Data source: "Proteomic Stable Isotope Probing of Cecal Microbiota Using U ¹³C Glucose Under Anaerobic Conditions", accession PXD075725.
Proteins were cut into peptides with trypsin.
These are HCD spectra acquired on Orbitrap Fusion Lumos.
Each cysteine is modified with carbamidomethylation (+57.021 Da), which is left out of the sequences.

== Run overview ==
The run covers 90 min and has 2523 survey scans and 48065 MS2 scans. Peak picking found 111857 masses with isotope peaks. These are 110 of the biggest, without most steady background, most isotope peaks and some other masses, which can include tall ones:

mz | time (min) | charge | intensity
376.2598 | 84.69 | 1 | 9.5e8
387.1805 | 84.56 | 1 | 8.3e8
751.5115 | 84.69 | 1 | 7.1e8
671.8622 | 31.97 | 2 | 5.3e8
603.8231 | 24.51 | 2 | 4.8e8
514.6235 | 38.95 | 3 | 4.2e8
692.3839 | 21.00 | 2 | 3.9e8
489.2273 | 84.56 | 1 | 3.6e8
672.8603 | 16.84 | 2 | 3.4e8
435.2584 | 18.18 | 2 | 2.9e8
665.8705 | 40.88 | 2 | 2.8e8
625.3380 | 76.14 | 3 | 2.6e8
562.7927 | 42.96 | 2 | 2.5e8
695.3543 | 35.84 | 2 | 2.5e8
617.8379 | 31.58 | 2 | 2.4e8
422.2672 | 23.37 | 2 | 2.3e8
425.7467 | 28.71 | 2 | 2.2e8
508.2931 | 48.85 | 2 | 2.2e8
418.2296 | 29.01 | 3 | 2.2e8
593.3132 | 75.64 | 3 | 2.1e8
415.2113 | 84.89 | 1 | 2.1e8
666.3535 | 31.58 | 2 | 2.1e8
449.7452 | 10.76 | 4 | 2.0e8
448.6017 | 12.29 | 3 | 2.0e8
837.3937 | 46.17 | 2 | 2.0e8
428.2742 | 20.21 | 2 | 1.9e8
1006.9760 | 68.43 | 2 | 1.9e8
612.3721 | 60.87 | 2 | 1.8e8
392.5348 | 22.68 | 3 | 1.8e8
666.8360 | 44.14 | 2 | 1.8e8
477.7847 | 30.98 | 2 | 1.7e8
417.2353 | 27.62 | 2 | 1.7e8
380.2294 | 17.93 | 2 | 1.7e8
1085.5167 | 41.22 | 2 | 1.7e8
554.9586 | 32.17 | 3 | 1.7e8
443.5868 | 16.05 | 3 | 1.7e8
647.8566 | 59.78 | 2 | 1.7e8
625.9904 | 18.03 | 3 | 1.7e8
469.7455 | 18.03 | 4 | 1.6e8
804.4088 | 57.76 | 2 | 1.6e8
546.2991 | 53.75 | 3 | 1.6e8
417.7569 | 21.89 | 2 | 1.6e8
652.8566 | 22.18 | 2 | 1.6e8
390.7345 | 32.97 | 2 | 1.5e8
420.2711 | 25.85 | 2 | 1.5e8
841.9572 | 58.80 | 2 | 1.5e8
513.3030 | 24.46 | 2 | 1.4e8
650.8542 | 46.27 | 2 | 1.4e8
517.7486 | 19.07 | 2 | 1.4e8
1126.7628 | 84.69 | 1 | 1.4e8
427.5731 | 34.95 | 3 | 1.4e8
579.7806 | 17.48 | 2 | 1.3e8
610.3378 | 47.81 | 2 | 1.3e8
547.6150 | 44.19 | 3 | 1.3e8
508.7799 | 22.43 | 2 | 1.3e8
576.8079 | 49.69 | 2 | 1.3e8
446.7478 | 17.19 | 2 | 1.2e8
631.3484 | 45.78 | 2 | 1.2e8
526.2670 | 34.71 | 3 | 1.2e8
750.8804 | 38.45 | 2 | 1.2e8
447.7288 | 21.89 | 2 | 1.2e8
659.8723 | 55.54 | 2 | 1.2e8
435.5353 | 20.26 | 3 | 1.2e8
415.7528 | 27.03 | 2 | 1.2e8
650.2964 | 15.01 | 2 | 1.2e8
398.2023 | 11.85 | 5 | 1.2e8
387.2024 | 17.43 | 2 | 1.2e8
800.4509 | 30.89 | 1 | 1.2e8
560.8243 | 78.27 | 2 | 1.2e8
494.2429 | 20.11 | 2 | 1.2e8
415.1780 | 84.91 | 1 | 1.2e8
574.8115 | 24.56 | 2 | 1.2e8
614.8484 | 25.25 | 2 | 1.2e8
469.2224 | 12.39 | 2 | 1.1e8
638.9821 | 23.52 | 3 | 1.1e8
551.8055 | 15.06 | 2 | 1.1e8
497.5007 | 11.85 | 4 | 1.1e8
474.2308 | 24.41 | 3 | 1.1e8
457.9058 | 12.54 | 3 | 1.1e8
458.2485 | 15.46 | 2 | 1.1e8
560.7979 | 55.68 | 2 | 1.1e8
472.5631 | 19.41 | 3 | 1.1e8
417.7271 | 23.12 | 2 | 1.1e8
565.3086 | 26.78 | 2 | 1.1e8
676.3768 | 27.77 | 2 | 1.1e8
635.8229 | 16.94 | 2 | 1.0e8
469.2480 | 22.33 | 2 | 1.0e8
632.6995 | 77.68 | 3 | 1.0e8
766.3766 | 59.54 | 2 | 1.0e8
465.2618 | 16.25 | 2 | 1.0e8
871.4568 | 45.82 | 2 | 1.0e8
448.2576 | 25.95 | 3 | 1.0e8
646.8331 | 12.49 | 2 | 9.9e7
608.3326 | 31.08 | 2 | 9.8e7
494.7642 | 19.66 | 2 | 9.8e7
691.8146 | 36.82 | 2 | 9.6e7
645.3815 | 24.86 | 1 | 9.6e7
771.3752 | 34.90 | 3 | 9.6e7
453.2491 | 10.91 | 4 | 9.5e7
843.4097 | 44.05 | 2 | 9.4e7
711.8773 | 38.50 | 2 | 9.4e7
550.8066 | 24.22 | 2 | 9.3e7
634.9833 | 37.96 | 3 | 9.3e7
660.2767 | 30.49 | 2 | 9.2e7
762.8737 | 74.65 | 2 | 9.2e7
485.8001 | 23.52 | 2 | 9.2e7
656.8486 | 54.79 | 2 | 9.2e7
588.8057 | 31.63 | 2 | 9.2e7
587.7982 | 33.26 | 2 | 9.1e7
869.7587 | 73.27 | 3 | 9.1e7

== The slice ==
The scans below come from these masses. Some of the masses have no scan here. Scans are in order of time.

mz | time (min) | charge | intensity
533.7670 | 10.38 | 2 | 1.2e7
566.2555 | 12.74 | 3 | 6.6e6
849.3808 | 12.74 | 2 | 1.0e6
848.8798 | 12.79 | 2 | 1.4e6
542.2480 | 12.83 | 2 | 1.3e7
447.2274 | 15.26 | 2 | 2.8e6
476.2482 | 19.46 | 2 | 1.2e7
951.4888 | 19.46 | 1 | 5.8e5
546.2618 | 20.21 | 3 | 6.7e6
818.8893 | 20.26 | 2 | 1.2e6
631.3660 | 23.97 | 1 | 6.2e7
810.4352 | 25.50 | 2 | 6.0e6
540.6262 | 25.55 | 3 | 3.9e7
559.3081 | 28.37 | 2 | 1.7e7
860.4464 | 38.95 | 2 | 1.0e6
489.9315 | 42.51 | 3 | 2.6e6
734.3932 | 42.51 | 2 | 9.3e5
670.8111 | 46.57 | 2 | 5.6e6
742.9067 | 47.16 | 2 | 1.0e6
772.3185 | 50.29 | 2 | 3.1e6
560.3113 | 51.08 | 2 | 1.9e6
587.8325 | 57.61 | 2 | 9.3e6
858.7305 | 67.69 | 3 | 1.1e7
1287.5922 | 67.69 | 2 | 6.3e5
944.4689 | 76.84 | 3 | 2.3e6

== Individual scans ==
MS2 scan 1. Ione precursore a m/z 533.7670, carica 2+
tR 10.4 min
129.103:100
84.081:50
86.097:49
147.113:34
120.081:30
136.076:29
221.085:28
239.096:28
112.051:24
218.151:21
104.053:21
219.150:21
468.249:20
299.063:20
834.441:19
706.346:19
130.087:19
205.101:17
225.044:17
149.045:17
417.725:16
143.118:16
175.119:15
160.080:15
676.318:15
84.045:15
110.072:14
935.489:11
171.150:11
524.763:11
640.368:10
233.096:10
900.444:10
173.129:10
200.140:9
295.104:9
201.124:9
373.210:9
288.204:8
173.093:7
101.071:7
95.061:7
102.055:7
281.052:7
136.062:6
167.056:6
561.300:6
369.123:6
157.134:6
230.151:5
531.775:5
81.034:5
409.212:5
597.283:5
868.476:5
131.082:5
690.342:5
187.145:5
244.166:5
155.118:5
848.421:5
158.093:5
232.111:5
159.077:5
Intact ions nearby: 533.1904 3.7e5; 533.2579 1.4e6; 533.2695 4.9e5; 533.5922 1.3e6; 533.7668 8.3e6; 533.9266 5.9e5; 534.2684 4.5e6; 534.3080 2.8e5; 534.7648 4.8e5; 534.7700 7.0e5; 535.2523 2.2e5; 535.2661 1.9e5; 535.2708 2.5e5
Proposed sequence: MTKDEMIAK [99%]
Peak assignments: 129.10 [y1-H2O], 84.08 [imm(K-NH3)], 86.10 [imm(L/I)], 147.11 [y1], 218.15 [y2], 104.05 [imm(M)], 468.25 [y8++], 834.44 [y7], 706.35 [y6], 130.09 [y1-NH3], 205.10 [a2], 417.73 [y7++], 84.05 [imm(E-H2O)], 935.49 [y8], 524.76 [precursor-H2O++], 233.10 [b2], 200.14 [y2-H2O], 201.12 [y2-NH3], 102.06 [imm(E)], 409.21 [y7-NH3++]

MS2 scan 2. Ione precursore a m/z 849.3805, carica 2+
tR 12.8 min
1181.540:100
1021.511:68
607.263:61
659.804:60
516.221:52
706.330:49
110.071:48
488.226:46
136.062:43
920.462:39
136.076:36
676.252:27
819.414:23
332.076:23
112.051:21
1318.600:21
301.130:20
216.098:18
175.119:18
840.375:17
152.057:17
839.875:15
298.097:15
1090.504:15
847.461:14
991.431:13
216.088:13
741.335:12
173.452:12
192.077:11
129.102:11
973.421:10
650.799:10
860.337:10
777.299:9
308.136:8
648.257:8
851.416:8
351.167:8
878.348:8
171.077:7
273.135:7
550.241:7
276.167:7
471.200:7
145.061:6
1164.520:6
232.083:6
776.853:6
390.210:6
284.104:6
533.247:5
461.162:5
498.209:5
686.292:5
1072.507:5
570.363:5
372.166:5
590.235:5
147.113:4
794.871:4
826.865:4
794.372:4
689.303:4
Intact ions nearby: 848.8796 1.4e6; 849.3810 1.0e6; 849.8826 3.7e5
Proposed sequence: SGAYHCTTIVGCNTR isolated at M+1 [99%]
Peak assignments: 1181.54 [y10], 1021.51 [y9], 607.26 [y5], 659.80 [y11++], 516.22 [b5], 706.33 [y6], 110.07 [imm(H)], 488.23 [a5], 920.46 [y8], 136.08 [imm(Y)], 676.25 [b6], 819.41 [y7], 1318.60 [y11], 301.13 [YH internal], 216.10 [b3], 175.12 [y1], 840.38 [precursor-NH3++], 839.88 [precursor-H2O++], 298.10 [HC internal], 1090.50 [b10], 991.43 [b9], 741.34 [y12++], 973.42 [b9-H2O], 650.80 [y11-H2O++], 860.34 [b8-H2O], 777.30 [b7], 648.26 [a6], 878.35 [b8], 273.14 [YH-CO internal], 550.24 [y4], 276.17 [y2], 145.06 [b2], 1164.52 [y10-NH3], 776.85 [y13++], 390.21 [y3], 461.16 [YHC internal], 498.21 [b5-H2O], 372.17 [AYH internal], 590.24 [y5-NH3], 689.30 [y6-NH3]

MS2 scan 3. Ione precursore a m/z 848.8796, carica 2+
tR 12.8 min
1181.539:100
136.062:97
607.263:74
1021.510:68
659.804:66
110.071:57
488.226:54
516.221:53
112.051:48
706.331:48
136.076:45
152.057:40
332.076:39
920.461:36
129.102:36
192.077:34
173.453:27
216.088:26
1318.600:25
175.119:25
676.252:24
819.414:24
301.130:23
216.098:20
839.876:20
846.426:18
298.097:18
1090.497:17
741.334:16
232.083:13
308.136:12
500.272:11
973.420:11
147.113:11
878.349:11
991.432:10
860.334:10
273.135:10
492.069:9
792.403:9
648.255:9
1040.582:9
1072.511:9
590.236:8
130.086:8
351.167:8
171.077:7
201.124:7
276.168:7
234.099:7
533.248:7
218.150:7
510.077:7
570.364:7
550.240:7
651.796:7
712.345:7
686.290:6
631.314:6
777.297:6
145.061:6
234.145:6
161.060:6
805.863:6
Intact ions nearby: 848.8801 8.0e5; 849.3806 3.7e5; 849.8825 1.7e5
Proposed sequence: SGAYHCTTIVGCNTR [99%]
Peak assignments: 1181.54 [y10], 607.26 [y5], 1021.51 [y9], 659.80 [y11++], 110.07 [imm(H)], 488.23 [a5], 516.22 [b5], 706.33 [y6], 136.08 [imm(Y)], 920.46 [y8], 1318.60 [y11], 175.12 [y1], 676.25 [b6], 819.41 [y7], 301.13 [YH internal], 216.10 [b3], 839.88 [precursor-H2O++], 298.10 [HC internal], 1090.50 [b10], 741.33 [y12++], 973.42 [b9-H2O], 878.35 [b8], 991.43 [b9], 860.33 [b8-H2O], 273.14 [YH-CO internal], 648.26 [a6], 590.24 [y5-NH3], 276.17 [y2], 550.24 [y4], 777.30 [b7], 145.06 [b2]

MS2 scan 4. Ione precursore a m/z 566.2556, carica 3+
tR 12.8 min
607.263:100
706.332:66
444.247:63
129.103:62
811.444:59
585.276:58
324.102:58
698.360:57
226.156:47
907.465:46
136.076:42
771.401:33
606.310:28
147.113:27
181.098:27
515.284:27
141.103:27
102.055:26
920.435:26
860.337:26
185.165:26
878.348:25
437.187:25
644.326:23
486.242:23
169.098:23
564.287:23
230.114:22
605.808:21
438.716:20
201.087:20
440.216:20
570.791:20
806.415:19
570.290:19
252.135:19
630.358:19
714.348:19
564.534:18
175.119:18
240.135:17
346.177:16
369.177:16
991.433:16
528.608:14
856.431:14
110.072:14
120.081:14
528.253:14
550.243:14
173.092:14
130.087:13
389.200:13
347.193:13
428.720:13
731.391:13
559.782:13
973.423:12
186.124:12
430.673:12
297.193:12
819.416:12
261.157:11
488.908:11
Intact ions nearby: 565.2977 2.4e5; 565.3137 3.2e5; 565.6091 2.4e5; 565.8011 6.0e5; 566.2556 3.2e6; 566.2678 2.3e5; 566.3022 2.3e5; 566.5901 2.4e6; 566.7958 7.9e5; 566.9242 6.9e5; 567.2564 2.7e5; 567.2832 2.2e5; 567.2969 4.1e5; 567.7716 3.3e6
The same neutral mass as scan 3, at another charge and at about the same time. Shared peaks include scan 3's b8, b9, y1, y4, y5, y6 and y7.
Proposed sequence: SGAYHCTTIVGCNTR [90%]
Peak assignments: 607.26 [y5], 706.33 [y6], 136.08 [imm(Y)], 860.34 [b8-H2O], 878.35 [b8], 175.12 [y1], 991.43 [b9], 110.07 [imm(H)], 550.24 [y4], 973.42 [b9-H2O], 430.67 [b8-H2O++], 819.42 [y7]

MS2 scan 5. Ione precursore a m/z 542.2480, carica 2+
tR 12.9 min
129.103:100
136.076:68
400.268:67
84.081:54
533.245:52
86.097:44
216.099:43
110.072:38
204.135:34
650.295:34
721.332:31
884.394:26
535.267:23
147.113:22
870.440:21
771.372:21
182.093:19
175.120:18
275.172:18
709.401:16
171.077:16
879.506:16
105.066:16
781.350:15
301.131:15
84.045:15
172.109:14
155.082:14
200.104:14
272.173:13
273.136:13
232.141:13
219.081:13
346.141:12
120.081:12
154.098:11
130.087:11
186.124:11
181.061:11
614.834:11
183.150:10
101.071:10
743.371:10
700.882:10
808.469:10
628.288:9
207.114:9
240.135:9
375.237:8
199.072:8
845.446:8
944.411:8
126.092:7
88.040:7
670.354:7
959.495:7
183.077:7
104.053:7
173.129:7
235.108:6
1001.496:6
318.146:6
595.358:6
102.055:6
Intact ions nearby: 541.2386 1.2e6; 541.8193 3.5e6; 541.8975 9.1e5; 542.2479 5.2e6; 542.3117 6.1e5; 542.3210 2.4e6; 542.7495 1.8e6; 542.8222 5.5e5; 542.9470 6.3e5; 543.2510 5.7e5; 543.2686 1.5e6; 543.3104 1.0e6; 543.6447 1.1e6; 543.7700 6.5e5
Proposed sequence: QAYADCSIR [99%]
Peak assignments: 136.08 [imm(Y)], 533.25 [precursor-H2O++], 86.10 [imm(L/I)], 650.30 [y5], 721.33 [y6], 884.39 [y7], 535.27 [y4], 182.09 [b2-H2O], 175.12 [y1], 84.05 [imm(Q-NH3)], 172.11 [a2], 200.10 [b2], 346.14 [b3-NH3], 101.07 [a1], 375.24 [y3], 88.04 [imm(D)], 183.08 [b2-NH3]
Likely interfering peptide: RVPLENVAGK, charge 2, m/z 541.82; its peaks: 147.11 [y1], 204.14 [y2], 275.17 [y3], 595.36 [b5], 709.40 [b6], 808.47 [b7], 879.51 [b8]

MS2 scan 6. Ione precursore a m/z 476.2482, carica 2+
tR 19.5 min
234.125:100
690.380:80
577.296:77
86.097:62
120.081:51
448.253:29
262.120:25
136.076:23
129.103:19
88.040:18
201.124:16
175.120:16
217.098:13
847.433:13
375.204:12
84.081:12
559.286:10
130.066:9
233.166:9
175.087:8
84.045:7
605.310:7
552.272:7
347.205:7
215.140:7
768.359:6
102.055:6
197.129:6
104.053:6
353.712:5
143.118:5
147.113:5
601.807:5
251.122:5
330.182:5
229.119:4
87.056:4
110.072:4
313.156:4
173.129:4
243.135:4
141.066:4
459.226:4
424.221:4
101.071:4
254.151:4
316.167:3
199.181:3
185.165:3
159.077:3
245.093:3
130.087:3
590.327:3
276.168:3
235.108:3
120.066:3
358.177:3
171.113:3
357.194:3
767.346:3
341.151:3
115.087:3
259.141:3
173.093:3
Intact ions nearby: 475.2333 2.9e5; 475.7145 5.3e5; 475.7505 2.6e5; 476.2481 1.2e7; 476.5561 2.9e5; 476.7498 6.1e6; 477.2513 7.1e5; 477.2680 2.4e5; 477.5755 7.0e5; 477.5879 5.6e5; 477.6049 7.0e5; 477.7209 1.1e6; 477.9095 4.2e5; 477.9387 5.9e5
Proposed sequence: NFIETATR [99%]
Peak assignments: 234.13 [a2], 690.38 [y6], 577.30 [y5], 86.10 [imm(L/I)], 120.08 [imm(F)], 448.25 [y4], 262.12 [b2], 175.12 [y1], 375.20 [b3], 559.29 [y5-H2O], 84.05 [imm(E-H2O)], 347.21 [y3], 215.14 [IE-CO internal], 102.06 [imm(E)], 330.18 [y3-NH3], 87.06 [a1], 243.14 [IE internal], 245.09 [b2-NH3], 276.17 [y2], 358.18 [b3-NH3], 357.19 [b3-H2O], 259.14 [y2-NH3], 173.09 [TA internal]

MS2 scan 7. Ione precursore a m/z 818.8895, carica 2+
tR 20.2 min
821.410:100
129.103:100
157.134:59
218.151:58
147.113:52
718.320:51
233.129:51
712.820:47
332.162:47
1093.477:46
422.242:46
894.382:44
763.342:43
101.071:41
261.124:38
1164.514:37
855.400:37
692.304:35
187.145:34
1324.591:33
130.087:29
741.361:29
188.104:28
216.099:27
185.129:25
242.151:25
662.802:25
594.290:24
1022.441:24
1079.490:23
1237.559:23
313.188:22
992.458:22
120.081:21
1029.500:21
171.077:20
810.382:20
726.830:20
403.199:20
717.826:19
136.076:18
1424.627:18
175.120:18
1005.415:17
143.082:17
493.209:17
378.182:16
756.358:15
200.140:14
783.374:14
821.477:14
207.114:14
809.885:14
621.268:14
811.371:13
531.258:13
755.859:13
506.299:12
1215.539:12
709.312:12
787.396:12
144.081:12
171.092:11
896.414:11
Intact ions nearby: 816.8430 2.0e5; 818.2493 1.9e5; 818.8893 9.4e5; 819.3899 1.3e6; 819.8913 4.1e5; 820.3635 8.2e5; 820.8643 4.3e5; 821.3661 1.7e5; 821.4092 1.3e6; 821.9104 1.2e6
Proposed sequence: ALQSGTSHNFGDGFAK [99%]
Peak assignments: 129.10 [y1-H2O], 157.13 [a2], 218.15 [y2], 147.11 [y1], 718.32 [y14-NH3++], 422.24 [y4], 101.07 [imm(Q)], 855.40 [y8], 1324.59 [y13], 130.09 [y1-NH3], 741.36 [y7], 185.13 [b2], 662.80 [y13++], 594.29 [y6], 1079.49 [y10], 1237.56 [y12], 313.19 [b3], 992.46 [y9], 120.08 [imm(F)], 810.38 [precursor-NH3++], 726.83 [y14++], 717.83 [y14-H2O++], 200.14 [y2-H2O], 783.37 [y15++], 809.89 [precursor-H2O++], 1215.54 [b12]

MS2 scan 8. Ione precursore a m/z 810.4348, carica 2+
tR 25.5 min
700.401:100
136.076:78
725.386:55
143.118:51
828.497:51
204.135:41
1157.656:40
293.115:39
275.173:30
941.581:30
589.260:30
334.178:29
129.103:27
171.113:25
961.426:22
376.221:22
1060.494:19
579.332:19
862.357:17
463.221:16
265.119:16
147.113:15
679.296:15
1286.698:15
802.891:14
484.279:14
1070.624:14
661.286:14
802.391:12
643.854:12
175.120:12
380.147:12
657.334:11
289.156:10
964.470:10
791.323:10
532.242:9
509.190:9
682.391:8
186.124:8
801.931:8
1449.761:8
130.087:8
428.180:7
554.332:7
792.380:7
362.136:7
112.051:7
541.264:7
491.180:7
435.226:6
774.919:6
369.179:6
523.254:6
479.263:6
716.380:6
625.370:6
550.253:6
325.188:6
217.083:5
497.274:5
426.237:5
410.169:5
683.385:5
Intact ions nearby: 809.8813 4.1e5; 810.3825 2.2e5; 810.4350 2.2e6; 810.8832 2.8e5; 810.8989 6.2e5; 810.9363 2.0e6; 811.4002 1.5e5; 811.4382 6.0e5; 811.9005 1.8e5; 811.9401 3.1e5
Proposed sequence: AVYESEIKPNLTAGK [99%]
Peak assignments: 700.40 [y7], 136.08 [imm(Y)], 725.39 [y13++], 143.12 [a2], 828.50 [y8], 204.14 [y2], 1157.66 [y11], 293.12 [YE internal], 275.17 [y3], 941.58 [y9], 334.18 [b3], 129.10 [y1-H2O], 171.11 [b2], 376.22 [y4], 579.33 [y11++], 463.22 [b4], 265.12 [YE-CO internal], 147.11 [y1], 679.30 [b6], 1286.70 [y12], 1070.62 [y10], 661.29 [b6-H2O], 643.85 [y12++], 380.15 [YES internal], 532.24 [b5-H2O], 509.19 [YESE internal], 682.39 [y7-H2O], 186.12 [y2-H2O], 801.93 [precursor-NH3++], 1449.76 [y13], 130.09 [y1-NH3], 792.38 [b7], 362.14 [YES-H2O internal], 435.23 [a4], 774.92 [y14++], 716.38 [y13-H2O++], 550.25 [b5], 325.19 [PNL internal], 217.08 [ES internal], 497.27 [PNLTA internal], 426.24 [PNLT internal]
Likely interfering peptide: ETGASIVVASDPDSDR, charge 2, m/z 809.88; its peaks: 175.12 [y1], 589.26 [y5], 791.32 [y7], 862.36 [y8], 961.43 [y9], 1060.49 [y10]

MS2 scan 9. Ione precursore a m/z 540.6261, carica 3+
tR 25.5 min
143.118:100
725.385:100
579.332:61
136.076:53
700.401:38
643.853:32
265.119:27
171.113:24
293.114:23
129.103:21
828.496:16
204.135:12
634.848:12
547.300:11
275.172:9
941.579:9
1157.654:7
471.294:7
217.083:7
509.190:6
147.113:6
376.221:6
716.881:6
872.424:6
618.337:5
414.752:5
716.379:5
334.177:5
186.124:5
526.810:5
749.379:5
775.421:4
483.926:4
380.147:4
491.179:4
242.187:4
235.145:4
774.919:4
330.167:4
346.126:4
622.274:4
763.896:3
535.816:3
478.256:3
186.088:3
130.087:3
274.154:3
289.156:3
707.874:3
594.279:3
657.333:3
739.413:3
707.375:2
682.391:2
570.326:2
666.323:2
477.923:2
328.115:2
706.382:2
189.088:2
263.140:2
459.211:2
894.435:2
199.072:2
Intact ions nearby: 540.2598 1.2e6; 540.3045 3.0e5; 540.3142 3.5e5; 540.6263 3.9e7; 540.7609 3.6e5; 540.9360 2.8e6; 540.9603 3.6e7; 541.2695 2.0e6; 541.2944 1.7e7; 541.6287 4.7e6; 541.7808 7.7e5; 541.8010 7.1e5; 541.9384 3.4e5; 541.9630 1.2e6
The same neutral mass as scan 8, in a different charge state and at about the same time. The peaks in common include that scan's y7, y8, y9, y11, y11++, y12++, y13++ and y14++.
Proposed sequence: AVYESEIKPNLTAGK [99%]
Peak assignments: 143.12 [a2], 725.39 [y13++], 579.33 [y11++], 136.08 [imm(Y)], 700.40 [y7], 643.85 [y12++], 265.12 [YE-CO internal], 171.11 [b2], 293.11 [YE internal], 129.10 [y1-H2O], 828.50 [y8], 204.14 [y2], 634.85 [y12-H2O++], 275.17 [y3], 941.58 [y9], 1157.65 [y11], 471.29 [y9++], 217.08 [ES internal], 509.19 [YESE internal], 147.11 [y1], 376.22 [y4], 716.88 [y13-H2O++ isotope], 414.75 [y8++], 716.38 [y13-H2O++], 334.18 [b3], 186.12 [y2-H2O], 526.81 [y10-H2O++], 775.42 [y14++ isotope], 483.93 [y13+++], 380.15 [YES internal], 242.19 [IK internal], 235.15 [VY-CO internal], 774.92 [y14++], 330.17 [SEI internal], 346.13 [ESE internal], 535.82 [y10++], 130.09 [y1-NH3], 682.39 [y7-H2O], 570.33 [y11-H2O++], 328.12 [ESE-H2O internal], 189.09 [ES-CO internal], 263.14 [VY internal], 459.21 [ESEI internal], 199.07 [ES-H2O internal]

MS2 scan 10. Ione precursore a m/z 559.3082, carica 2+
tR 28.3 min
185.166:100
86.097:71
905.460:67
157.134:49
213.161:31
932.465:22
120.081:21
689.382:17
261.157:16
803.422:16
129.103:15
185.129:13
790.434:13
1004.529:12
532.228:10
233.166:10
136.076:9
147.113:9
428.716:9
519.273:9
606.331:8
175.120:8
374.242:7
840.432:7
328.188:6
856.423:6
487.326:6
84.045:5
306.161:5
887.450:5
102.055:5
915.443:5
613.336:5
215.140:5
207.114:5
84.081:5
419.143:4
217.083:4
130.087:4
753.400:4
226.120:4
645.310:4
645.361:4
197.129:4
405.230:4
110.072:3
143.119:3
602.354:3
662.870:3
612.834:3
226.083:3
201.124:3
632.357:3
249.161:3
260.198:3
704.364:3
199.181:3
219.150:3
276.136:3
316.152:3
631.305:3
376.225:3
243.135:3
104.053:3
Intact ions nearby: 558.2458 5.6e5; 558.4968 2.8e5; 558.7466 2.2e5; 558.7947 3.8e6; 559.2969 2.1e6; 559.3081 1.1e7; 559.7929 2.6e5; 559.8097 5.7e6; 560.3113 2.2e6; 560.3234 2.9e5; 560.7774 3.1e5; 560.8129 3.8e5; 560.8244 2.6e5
Proposed sequence: IVDTSDLINK [99%]
Peak assignments: 185.17 [a2], 86.10 [imm(L/I)], 905.46 [y8], 213.16 [b2], 689.38 [y6], 261.16 [y2], 129.10 [y1-H2O], 790.43 [y7], 1004.53 [y9], 147.11 [y1], 374.24 [y3], 328.19 [b3], 487.33 [y4], 887.45 [y8-H2O], 84.08 [imm(K-NH3)], 419.14 [DTSD internal], 217.08 [DT internal], 130.09 [y1-NH3], 602.35 [y5], 316.15 [VDT internal]

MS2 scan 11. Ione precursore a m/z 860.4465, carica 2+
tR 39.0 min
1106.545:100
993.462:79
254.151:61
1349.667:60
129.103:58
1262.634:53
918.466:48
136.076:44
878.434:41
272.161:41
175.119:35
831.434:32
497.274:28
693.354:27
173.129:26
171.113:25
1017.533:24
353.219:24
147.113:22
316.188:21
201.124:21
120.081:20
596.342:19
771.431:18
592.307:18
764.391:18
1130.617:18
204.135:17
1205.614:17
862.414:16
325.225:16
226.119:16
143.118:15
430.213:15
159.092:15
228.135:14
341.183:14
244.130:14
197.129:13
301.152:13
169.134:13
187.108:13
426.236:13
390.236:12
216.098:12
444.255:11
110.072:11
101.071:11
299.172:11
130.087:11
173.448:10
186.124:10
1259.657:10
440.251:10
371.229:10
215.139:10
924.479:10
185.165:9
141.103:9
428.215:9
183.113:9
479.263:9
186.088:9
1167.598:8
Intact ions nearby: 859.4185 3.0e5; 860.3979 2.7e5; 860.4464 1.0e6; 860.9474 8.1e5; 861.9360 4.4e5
Proposed sequence: VATVSGVIDNSTGASSVR [99%]
Peak assignments: 1106.55 [y11], 993.46 [y10], 254.15 [b3-H2O], 1349.67 [y14], 1262.63 [y13], 878.43 [y9], 272.16 [b3], 175.12 [y1], 497.27 [b6-H2O], 173.13 [TV-CO internal], 171.11 [b2], 353.22 [b4-H2O], 201.12 [TV internal], 596.34 [b7-H2O], 764.39 [y8], 1205.61 [y12], 226.12 [VSG-H2O internal], 143.12 [a2], 244.13 [VSG internal], 187.11 [VS internal], 216.10 [GAS internal], 440.25 [b5-H2O], 371.23 [b4], 183.11 [TV-H2O internal]

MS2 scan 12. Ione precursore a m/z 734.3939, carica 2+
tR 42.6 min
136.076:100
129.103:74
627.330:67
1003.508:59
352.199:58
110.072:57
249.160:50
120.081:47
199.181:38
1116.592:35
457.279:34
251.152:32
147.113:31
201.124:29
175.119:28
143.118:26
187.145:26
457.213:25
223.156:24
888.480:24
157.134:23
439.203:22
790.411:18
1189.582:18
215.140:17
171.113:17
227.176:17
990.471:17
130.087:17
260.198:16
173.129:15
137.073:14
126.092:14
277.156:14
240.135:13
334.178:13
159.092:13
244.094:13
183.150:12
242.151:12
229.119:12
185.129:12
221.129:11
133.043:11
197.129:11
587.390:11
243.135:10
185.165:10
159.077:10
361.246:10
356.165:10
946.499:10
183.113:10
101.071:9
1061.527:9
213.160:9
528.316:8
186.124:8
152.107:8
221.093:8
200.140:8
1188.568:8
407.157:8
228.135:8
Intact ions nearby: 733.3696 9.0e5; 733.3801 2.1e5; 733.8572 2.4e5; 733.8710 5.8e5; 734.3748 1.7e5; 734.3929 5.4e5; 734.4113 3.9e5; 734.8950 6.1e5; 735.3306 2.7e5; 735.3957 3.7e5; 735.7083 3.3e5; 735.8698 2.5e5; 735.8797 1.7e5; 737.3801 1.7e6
Proposed sequence: TIHIDGEDIIVSR [99%]
Peak assignments: 627.33 [y11++], 1003.51 [y9], 352.20 [b3], 110.07 [imm(H)], 1116.59 [y10], 457.28 [y4-NH3], 175.12 [y1], 187.15 [a2], 888.48 [y8], 215.14 [b2], 197.13 [b2-H2O], 587.39 [y5]

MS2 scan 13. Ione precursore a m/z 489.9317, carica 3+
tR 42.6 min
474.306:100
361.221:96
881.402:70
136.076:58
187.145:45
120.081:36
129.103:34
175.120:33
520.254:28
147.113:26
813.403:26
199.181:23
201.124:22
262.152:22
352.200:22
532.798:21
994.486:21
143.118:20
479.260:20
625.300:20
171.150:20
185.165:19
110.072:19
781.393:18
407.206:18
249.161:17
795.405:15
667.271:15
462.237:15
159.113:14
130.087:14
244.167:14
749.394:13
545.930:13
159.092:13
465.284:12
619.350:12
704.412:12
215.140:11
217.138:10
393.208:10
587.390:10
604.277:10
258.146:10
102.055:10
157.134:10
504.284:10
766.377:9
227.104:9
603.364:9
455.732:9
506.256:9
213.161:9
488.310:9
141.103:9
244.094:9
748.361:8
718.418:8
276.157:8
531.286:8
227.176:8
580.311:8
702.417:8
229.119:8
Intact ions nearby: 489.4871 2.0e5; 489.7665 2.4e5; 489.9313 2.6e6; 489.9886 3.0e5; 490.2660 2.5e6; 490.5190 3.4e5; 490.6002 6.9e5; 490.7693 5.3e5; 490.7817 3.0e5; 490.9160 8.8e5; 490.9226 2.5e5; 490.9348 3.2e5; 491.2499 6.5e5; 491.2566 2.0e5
Same neutral mass as scan 12, at another charge and at about the same time. The peaks in common include scan 12's b2, b3, y1 and y5.
Proposed sequence: TIHIDGEDIIVSR [99%]
Peak assignments: 474.31 [y4], 361.22 [y3], 881.40 [b8], 187.15 [a2], 175.12 [y1], 262.15 [y2], 352.20 [b3], 994.49 [b9], 479.26 [IHID internal], 110.07 [imm(H)], 465.28 [b4], 215.14 [b2], 587.39 [y5], 102.06 [imm(E)], 766.38 [b7], 748.36 [b7-H2O], 580.31 [b5], 702.42 [y6]

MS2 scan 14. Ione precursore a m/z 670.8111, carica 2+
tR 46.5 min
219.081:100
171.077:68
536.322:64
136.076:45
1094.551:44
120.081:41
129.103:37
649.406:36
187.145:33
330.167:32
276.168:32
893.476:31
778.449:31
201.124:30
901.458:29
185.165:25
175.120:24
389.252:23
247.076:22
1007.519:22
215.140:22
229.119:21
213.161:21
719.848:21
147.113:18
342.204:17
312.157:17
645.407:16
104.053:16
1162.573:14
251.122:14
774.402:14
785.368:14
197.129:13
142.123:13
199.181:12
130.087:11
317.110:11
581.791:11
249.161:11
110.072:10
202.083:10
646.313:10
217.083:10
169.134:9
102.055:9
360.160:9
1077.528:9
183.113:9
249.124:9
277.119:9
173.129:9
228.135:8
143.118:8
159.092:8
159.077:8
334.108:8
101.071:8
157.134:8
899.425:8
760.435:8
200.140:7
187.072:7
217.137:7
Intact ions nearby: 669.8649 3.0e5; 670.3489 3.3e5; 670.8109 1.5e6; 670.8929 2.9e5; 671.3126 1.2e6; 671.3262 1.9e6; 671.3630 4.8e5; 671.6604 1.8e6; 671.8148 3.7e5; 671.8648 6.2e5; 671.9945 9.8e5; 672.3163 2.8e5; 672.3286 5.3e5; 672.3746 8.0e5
Proposed sequence: DMSNDEIFITR [95%]
Peak assignments: 219.08 [a2], 536.32 [y4], 1094.55 [y9], 120.08 [imm(F)], 649.41 [y5], 276.17 [y2], 893.48 [y7], 778.45 [y6], 175.12 [y1], 389.25 [y3], 247.08 [b2], 1007.52 [y8], 104.05 [imm(M)], 317.11 [SND internal], 102.06 [imm(E)], 1077.53 [y9-NH3], 334.11 [b3], 760.44 [y6-H2O]

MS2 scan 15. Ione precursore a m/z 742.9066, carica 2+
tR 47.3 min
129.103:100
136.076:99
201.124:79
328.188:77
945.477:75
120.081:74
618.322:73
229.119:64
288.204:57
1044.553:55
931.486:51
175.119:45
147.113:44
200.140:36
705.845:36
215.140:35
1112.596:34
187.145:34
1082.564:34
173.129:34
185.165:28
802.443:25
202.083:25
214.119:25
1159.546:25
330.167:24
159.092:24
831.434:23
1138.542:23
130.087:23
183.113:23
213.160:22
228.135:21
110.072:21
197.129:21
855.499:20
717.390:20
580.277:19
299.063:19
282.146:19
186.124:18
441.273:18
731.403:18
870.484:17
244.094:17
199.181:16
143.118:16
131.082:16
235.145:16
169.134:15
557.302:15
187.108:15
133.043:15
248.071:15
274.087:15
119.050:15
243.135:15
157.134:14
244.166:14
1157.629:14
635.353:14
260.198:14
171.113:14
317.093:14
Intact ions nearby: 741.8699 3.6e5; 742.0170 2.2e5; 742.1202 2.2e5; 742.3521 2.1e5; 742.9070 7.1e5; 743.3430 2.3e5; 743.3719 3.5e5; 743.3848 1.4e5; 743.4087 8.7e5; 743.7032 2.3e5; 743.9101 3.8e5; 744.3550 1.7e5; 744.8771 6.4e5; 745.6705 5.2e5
Proposed sequence: IDVLVNNVGGTDLR [99%]
Peak assignments: 201.12 [a2], 328.19 [b3], 945.48 [y9], 618.32 [y6], 229.12 [b2], 288.20 [y2], 1044.55 [y10], 175.12 [y1], 214.12 [VGG internal], 330.17 [TDL internal], 831.43 [y8], 717.39 [y7], 441.27 [b4], 1157.63 [y11]

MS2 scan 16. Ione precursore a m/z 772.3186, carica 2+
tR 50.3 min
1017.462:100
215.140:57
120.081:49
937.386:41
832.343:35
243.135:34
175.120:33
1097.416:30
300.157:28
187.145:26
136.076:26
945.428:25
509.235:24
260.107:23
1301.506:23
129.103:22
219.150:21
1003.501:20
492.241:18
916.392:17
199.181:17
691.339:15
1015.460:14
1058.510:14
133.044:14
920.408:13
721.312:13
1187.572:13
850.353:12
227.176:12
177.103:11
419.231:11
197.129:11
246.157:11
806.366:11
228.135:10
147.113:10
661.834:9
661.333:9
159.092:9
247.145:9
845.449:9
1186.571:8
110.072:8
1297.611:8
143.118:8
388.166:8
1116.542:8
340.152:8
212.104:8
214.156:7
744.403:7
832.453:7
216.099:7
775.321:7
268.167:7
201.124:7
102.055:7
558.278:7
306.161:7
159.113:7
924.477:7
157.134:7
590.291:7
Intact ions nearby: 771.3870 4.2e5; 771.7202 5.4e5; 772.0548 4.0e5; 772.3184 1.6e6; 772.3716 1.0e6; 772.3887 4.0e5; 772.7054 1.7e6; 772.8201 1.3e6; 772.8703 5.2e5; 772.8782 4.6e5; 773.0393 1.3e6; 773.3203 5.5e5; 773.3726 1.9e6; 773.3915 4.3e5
Proposed sequence: LEGFCSENDWMR [99%]
Peak assignments: 215.14 [a2], 120.08 [imm(F)], 832.34 [y6-H2O], 243.14 [b2], 175.12 [y1], 1097.42 [y8], 300.16 [b3], 1301.51 [y10], 492.24 [y3], 133.04 [imm(C(cam))], 721.31 [y5], 850.35 [y6], 159.09 [imm(W)], 102.06 [imm(E)], 306.16 [y2]

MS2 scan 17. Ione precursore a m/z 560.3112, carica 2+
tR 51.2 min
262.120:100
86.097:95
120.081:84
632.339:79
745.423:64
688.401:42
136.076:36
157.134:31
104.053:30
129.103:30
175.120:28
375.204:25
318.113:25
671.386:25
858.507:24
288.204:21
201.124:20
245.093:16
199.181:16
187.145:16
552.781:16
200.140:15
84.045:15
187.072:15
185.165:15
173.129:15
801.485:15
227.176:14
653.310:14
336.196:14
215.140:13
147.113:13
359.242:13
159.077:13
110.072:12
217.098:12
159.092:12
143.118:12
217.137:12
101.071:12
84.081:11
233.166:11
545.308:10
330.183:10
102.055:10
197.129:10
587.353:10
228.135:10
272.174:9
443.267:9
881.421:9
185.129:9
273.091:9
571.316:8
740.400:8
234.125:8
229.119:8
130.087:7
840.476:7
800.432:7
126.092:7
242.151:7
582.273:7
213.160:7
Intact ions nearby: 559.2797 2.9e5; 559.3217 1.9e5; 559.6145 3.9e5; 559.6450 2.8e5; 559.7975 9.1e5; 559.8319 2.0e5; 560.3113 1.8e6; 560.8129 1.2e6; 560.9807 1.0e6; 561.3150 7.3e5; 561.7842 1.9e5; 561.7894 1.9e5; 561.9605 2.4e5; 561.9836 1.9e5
Proposed sequence: FNIISADALR [99%]
Peak assignments: 262.12 [b2], 86.10 [imm(L/I)], 120.08 [imm(F)], 632.34 [y6], 745.42 [y7], 157.13 [AL-CO internal], 175.12 [y1], 375.20 [b3], 858.51 [y8], 288.20 [y2], 201.12 [IS internal], 245.09 [b2-NH3], 199.18 [II-CO internal], 200.14 [NI-CO internal], 187.07 [AD internal], 173.13 [IS-CO internal], 227.18 [II internal], 359.24 [y3], 159.08 [SA internal], 545.31 [y5], 228.14 [NI internal], 185.13 [AL internal], 234.13 [a2]

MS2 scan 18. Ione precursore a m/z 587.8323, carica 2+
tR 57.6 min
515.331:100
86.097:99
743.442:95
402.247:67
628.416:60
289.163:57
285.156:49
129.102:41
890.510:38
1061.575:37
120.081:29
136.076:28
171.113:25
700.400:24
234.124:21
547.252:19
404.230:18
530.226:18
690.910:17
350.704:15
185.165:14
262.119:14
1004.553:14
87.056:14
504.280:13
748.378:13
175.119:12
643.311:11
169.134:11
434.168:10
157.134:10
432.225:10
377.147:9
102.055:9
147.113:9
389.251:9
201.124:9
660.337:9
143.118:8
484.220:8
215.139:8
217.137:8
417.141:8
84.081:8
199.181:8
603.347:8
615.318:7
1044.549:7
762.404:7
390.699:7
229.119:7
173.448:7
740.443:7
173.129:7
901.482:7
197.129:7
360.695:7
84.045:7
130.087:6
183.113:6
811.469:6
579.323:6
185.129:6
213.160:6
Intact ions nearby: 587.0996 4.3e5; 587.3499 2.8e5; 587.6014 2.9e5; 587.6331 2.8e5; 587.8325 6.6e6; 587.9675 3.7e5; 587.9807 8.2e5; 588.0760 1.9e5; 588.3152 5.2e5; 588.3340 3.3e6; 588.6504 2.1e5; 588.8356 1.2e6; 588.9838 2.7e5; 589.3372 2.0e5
Proposed sequence: IGNFDIIIGGR [99%]
Peak assignments: 515.33 [y5], 86.10 [imm(L/I)], 743.44 [y7], 402.25 [y4], 628.42 [y6], 289.16 [y3], 285.16 [b3], 890.51 [y8], 1061.58 [y10], 120.08 [imm(F)], 171.11 [b2], 234.12 [NF-CO internal], 547.25 [b5], 404.23 [a4], 530.23 [b5-NH3], 262.12 [NF internal], 1004.55 [y9], 87.06 [imm(N)], 175.12 [y1], 643.31 [b6-NH3], 434.17 [GNFD internal], 432.23 [b4], 377.15 [NFD internal], 201.12 [DI-CO internal], 660.34 [b6], 143.12 [a2], 1044.55 [y10-NH3], 229.12 [DI internal], 579.32 [precursor-NH3++]
Likely interfering peptide: LREWYLSNPVDLTR, charge 3, m/z 587.98; its peaks: 389.25 [y3], 504.28 [y4], 603.35 [y5], 700.40 [y6], 748.38 [b5]

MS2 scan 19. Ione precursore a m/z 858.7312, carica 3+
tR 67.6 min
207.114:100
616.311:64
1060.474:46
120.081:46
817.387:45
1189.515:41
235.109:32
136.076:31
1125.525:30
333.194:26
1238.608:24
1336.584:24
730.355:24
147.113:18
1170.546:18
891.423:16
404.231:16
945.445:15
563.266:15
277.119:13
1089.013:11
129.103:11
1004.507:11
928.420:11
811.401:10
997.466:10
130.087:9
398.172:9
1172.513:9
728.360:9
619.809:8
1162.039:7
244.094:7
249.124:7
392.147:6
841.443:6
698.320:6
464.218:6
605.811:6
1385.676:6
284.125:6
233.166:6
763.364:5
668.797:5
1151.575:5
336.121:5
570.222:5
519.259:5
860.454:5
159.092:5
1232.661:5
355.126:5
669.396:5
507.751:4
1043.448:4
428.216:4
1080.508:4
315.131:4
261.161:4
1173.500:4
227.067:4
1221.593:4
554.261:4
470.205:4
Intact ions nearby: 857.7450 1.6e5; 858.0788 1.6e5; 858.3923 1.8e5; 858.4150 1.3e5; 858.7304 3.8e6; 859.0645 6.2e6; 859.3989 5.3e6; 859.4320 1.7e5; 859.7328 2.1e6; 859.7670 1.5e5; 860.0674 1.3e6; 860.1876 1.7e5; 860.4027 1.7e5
Proposed sequence: SFYGDKLGEQLFEDQSNPDAWK [99%]
Peak assignments: 207.11 [a2], 616.31 [y5], 1060.47 [y9], 120.08 [imm(F)], 817.39 [y7], 1189.52 [y10], 235.11 [b2], 136.08 [imm(Y)], 1125.53 [b10], 333.19 [y2], 1238.61 [b11], 1336.58 [y11], 730.36 [y6], 147.11 [y1], 1170.55 [y20++], 404.23 [y3], 945.45 [y8], 563.27 [b10++], 277.12 [FE internal], 1089.01 [y19++], 129.10 [y1-H2O], 928.42 [y8-NH3], 811.40 [b7], 997.47 [b9], 130.09 [y1-NH3], 398.17 [b3], 619.81 [b11++], 1162.04 [y20-NH3++], 244.09 [DQ internal], 249.12 [FE-CO internal], 392.15 [FED internal], 698.32 [b6], 464.22 [y8-H2O++], 1385.68 [b12], 284.13 [PDA internal], 233.17 [LF-CO internal], 668.80 [y11++], 336.12 [YGD internal], 570.22 [b5], 519.26 [y4], 159.09 [imm(W)], 1043.45 [y9-NH3], 428.22 [LGEQ internal], 1080.51 [y19-NH3++], 315.13 [GEQ internal], 261.16 [LF internal], 1221.59 [b11-NH3], 554.26 [b10-H2O++], 470.21 [PDAW internal]

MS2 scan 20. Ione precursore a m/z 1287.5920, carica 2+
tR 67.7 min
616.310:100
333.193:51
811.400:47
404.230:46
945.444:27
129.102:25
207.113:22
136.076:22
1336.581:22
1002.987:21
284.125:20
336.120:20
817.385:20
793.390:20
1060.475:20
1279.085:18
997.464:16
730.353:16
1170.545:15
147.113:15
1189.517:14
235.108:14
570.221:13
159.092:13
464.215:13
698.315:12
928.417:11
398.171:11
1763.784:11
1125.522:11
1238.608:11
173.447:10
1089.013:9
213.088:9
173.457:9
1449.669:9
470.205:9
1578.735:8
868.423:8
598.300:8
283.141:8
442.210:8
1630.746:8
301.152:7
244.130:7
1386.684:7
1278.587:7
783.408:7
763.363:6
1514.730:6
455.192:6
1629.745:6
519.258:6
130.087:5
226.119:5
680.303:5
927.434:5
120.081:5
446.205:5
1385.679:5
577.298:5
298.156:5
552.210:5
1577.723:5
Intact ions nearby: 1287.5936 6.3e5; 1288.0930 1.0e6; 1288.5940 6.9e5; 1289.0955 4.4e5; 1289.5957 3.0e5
Same neutral mass as scan 19, at another charge and at about the same time. Shared peaks include that scan's y6, y7, y8, y9, y10, y11, y19++ and y20++.
Proposed sequence: SFYGDKLGEQLFEDQSNPDAWK [99%]
Peak assignments: 616.31 [y5], 333.19 [y2], 811.40 [b7], 404.23 [y3], 945.44 [y8], 129.10 [y1-H2O], 207.11 [a2], 136.08 [imm(Y)], 1336.58 [y11], 1002.99 [y17++], 284.13 [PDA internal], 336.12 [YGD internal], 817.39 [y7], 793.39 [b7-H2O], 1060.48 [y9], 1279.09 [precursor-NH3++], 997.46 [b9], 730.35 [y6], 1170.55 [y20++], 147.11 [y1], 1189.52 [y10], 235.11 [b2], 570.22 [b5], 159.09 [imm(W)], 464.22 [YGDK internal], 698.32 [b6], 928.42 [y8-NH3], 398.17 [b3], 1763.78 [y15], 1125.52 [b10], 1238.61 [b11], 1089.01 [y19++], 213.09 [PD internal], 1449.67 [y12], 470.21 [PDAW internal], 1578.74 [y13 isotope], 868.42 [b8], 598.30 [y5-H2O], 1630.75 [b14 isotope], 301.15 [GDK internal], 244.13 [DK internal], 1386.68 [b12 isotope], 1278.59 [precursor-H2O++], 783.41 [a7], 1514.73 [b13], 455.19 [b4], 1629.75 [b14], 519.26 [y4], 130.09 [y1-NH3], 680.30 [b6-H2O], 927.43 [y8-H2O], 120.08 [imm(F)], 1385.68 [b12], 552.21 [b5-H2O], 1577.72 [y13]

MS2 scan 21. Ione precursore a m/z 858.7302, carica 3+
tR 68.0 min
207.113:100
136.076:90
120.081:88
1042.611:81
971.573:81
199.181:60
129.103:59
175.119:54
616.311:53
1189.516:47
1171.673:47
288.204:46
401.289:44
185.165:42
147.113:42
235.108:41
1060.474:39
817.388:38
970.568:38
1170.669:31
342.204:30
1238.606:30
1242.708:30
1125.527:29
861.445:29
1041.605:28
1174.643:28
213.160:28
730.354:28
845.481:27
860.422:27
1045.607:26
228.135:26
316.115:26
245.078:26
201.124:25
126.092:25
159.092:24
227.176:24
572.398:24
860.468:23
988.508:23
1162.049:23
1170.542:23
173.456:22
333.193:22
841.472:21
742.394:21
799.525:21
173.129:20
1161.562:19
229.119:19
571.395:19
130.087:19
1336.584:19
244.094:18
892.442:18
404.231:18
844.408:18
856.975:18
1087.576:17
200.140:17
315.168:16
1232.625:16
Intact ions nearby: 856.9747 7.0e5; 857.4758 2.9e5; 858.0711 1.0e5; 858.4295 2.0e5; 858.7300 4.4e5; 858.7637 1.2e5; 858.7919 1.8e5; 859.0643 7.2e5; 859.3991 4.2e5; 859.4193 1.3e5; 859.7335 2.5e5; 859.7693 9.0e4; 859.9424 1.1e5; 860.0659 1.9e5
The same neutral mass as scan 20, at another charge and at about the same time. Shared peaks include that scan's y3, y5, y6, y7, y9, y10, y11 and y20++.
Proposed sequence: SFYGDKLGEQLFEDQSNPDAWK [99%]
Peak assignments: 207.11 [a2], 136.08 [imm(Y)], 120.08 [imm(F)], 129.10 [y1-H2O], 616.31 [y5], 1189.52 [y10], 147.11 [y1], 235.11 [b2], 1060.47 [y9], 817.39 [y7], 1238.61 [b11], 1125.53 [b10], 730.35 [y6], 159.09 [imm(W)], 1170.54 [y20++], 333.19 [y2], 130.09 [y1-NH3], 1336.58 [y11], 404.23 [y3]

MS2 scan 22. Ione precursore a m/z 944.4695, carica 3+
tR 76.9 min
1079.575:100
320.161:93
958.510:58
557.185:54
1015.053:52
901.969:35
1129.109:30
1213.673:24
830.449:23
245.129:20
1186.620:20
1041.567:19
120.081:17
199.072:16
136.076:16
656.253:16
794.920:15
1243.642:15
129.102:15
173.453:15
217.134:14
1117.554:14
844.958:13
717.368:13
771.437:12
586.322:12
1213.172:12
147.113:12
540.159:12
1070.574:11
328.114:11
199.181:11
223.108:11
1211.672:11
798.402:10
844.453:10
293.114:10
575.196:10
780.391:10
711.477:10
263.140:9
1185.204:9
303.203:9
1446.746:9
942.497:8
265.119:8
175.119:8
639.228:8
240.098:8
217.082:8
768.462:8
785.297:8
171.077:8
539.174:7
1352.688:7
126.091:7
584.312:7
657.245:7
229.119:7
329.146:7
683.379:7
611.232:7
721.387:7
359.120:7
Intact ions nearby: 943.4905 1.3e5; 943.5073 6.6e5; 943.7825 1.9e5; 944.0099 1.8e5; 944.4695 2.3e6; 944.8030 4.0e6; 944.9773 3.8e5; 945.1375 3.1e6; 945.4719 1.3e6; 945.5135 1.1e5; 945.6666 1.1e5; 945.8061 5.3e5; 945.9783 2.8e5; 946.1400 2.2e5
Proposed sequence: ESENDVEILDVFTEGLGNVGKGPEGVK [99%]
Peak assignments: 1079.58 [y21++], 958.51 [y19++], 557.19 [b5-H2O], 1015.05 [y20++], 901.97 [y18++], 1129.11 [y22++], 1186.62 [y23++], 1041.57 [y11], 120.08 [imm(F)], 199.07 [b2-H2O], 656.25 [b6-H2O], 794.92 [y16++], 1243.64 [y24++], 129.10 [y1-H2O], 844.96 [y17++ isotope], 771.44 [y8], 586.32 [y6], 147.11 [y1], 1070.57 [y21-H2O++], 328.11 [b3-H2O], 1211.67 [y13], 844.45 [y17++], 575.20 [b5], 303.20 [y3], 217.08 [b2], 785.30 [b7-H2O], 229.12 [VE internal], 329.15 [NDV internal], 721.39 [y15++], 359.12 [END internal]

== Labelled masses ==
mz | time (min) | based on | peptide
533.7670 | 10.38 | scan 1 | MTKDEMIAK
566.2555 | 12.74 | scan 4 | SGAYHCTTIVGCNTR
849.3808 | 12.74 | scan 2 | SGAYHCTTIVGCNTR isolated at M+1
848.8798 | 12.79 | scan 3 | SGAYHCTTIVGCNTR
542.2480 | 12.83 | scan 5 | QAYADCSIR
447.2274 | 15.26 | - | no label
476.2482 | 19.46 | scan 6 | NFIETATR
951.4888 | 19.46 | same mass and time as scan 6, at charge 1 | NFIETATR
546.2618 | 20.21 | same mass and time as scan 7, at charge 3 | ALQSGTSHNFGDGFAK
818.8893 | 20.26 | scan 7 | ALQSGTSHNFGDGFAK
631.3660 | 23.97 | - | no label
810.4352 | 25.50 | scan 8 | AVYESEIKPNLTAGK
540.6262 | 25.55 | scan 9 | AVYESEIKPNLTAGK
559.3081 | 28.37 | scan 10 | IVDTSDLINK
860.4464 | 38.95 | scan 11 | VATVSGVIDNSTGASSVR
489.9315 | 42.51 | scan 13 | TIHIDGEDIIVSR
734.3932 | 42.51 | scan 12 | TIHIDGEDIIVSR
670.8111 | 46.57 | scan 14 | DMSNDEIFITR
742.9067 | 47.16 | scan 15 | IDVLVNNVGGTDLR
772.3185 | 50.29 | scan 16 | LEGFCSENDWMR
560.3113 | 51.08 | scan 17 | FNIISADALR
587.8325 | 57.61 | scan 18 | IGNFDIIIGGR
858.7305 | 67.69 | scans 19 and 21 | SFYGDKLGEQLFEDQSNPDAWK
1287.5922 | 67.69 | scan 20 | SFYGDKLGEQLFEDQSNPDAWK
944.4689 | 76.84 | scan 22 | ESENDVEILDVFTEGLGNVGKGPEGVK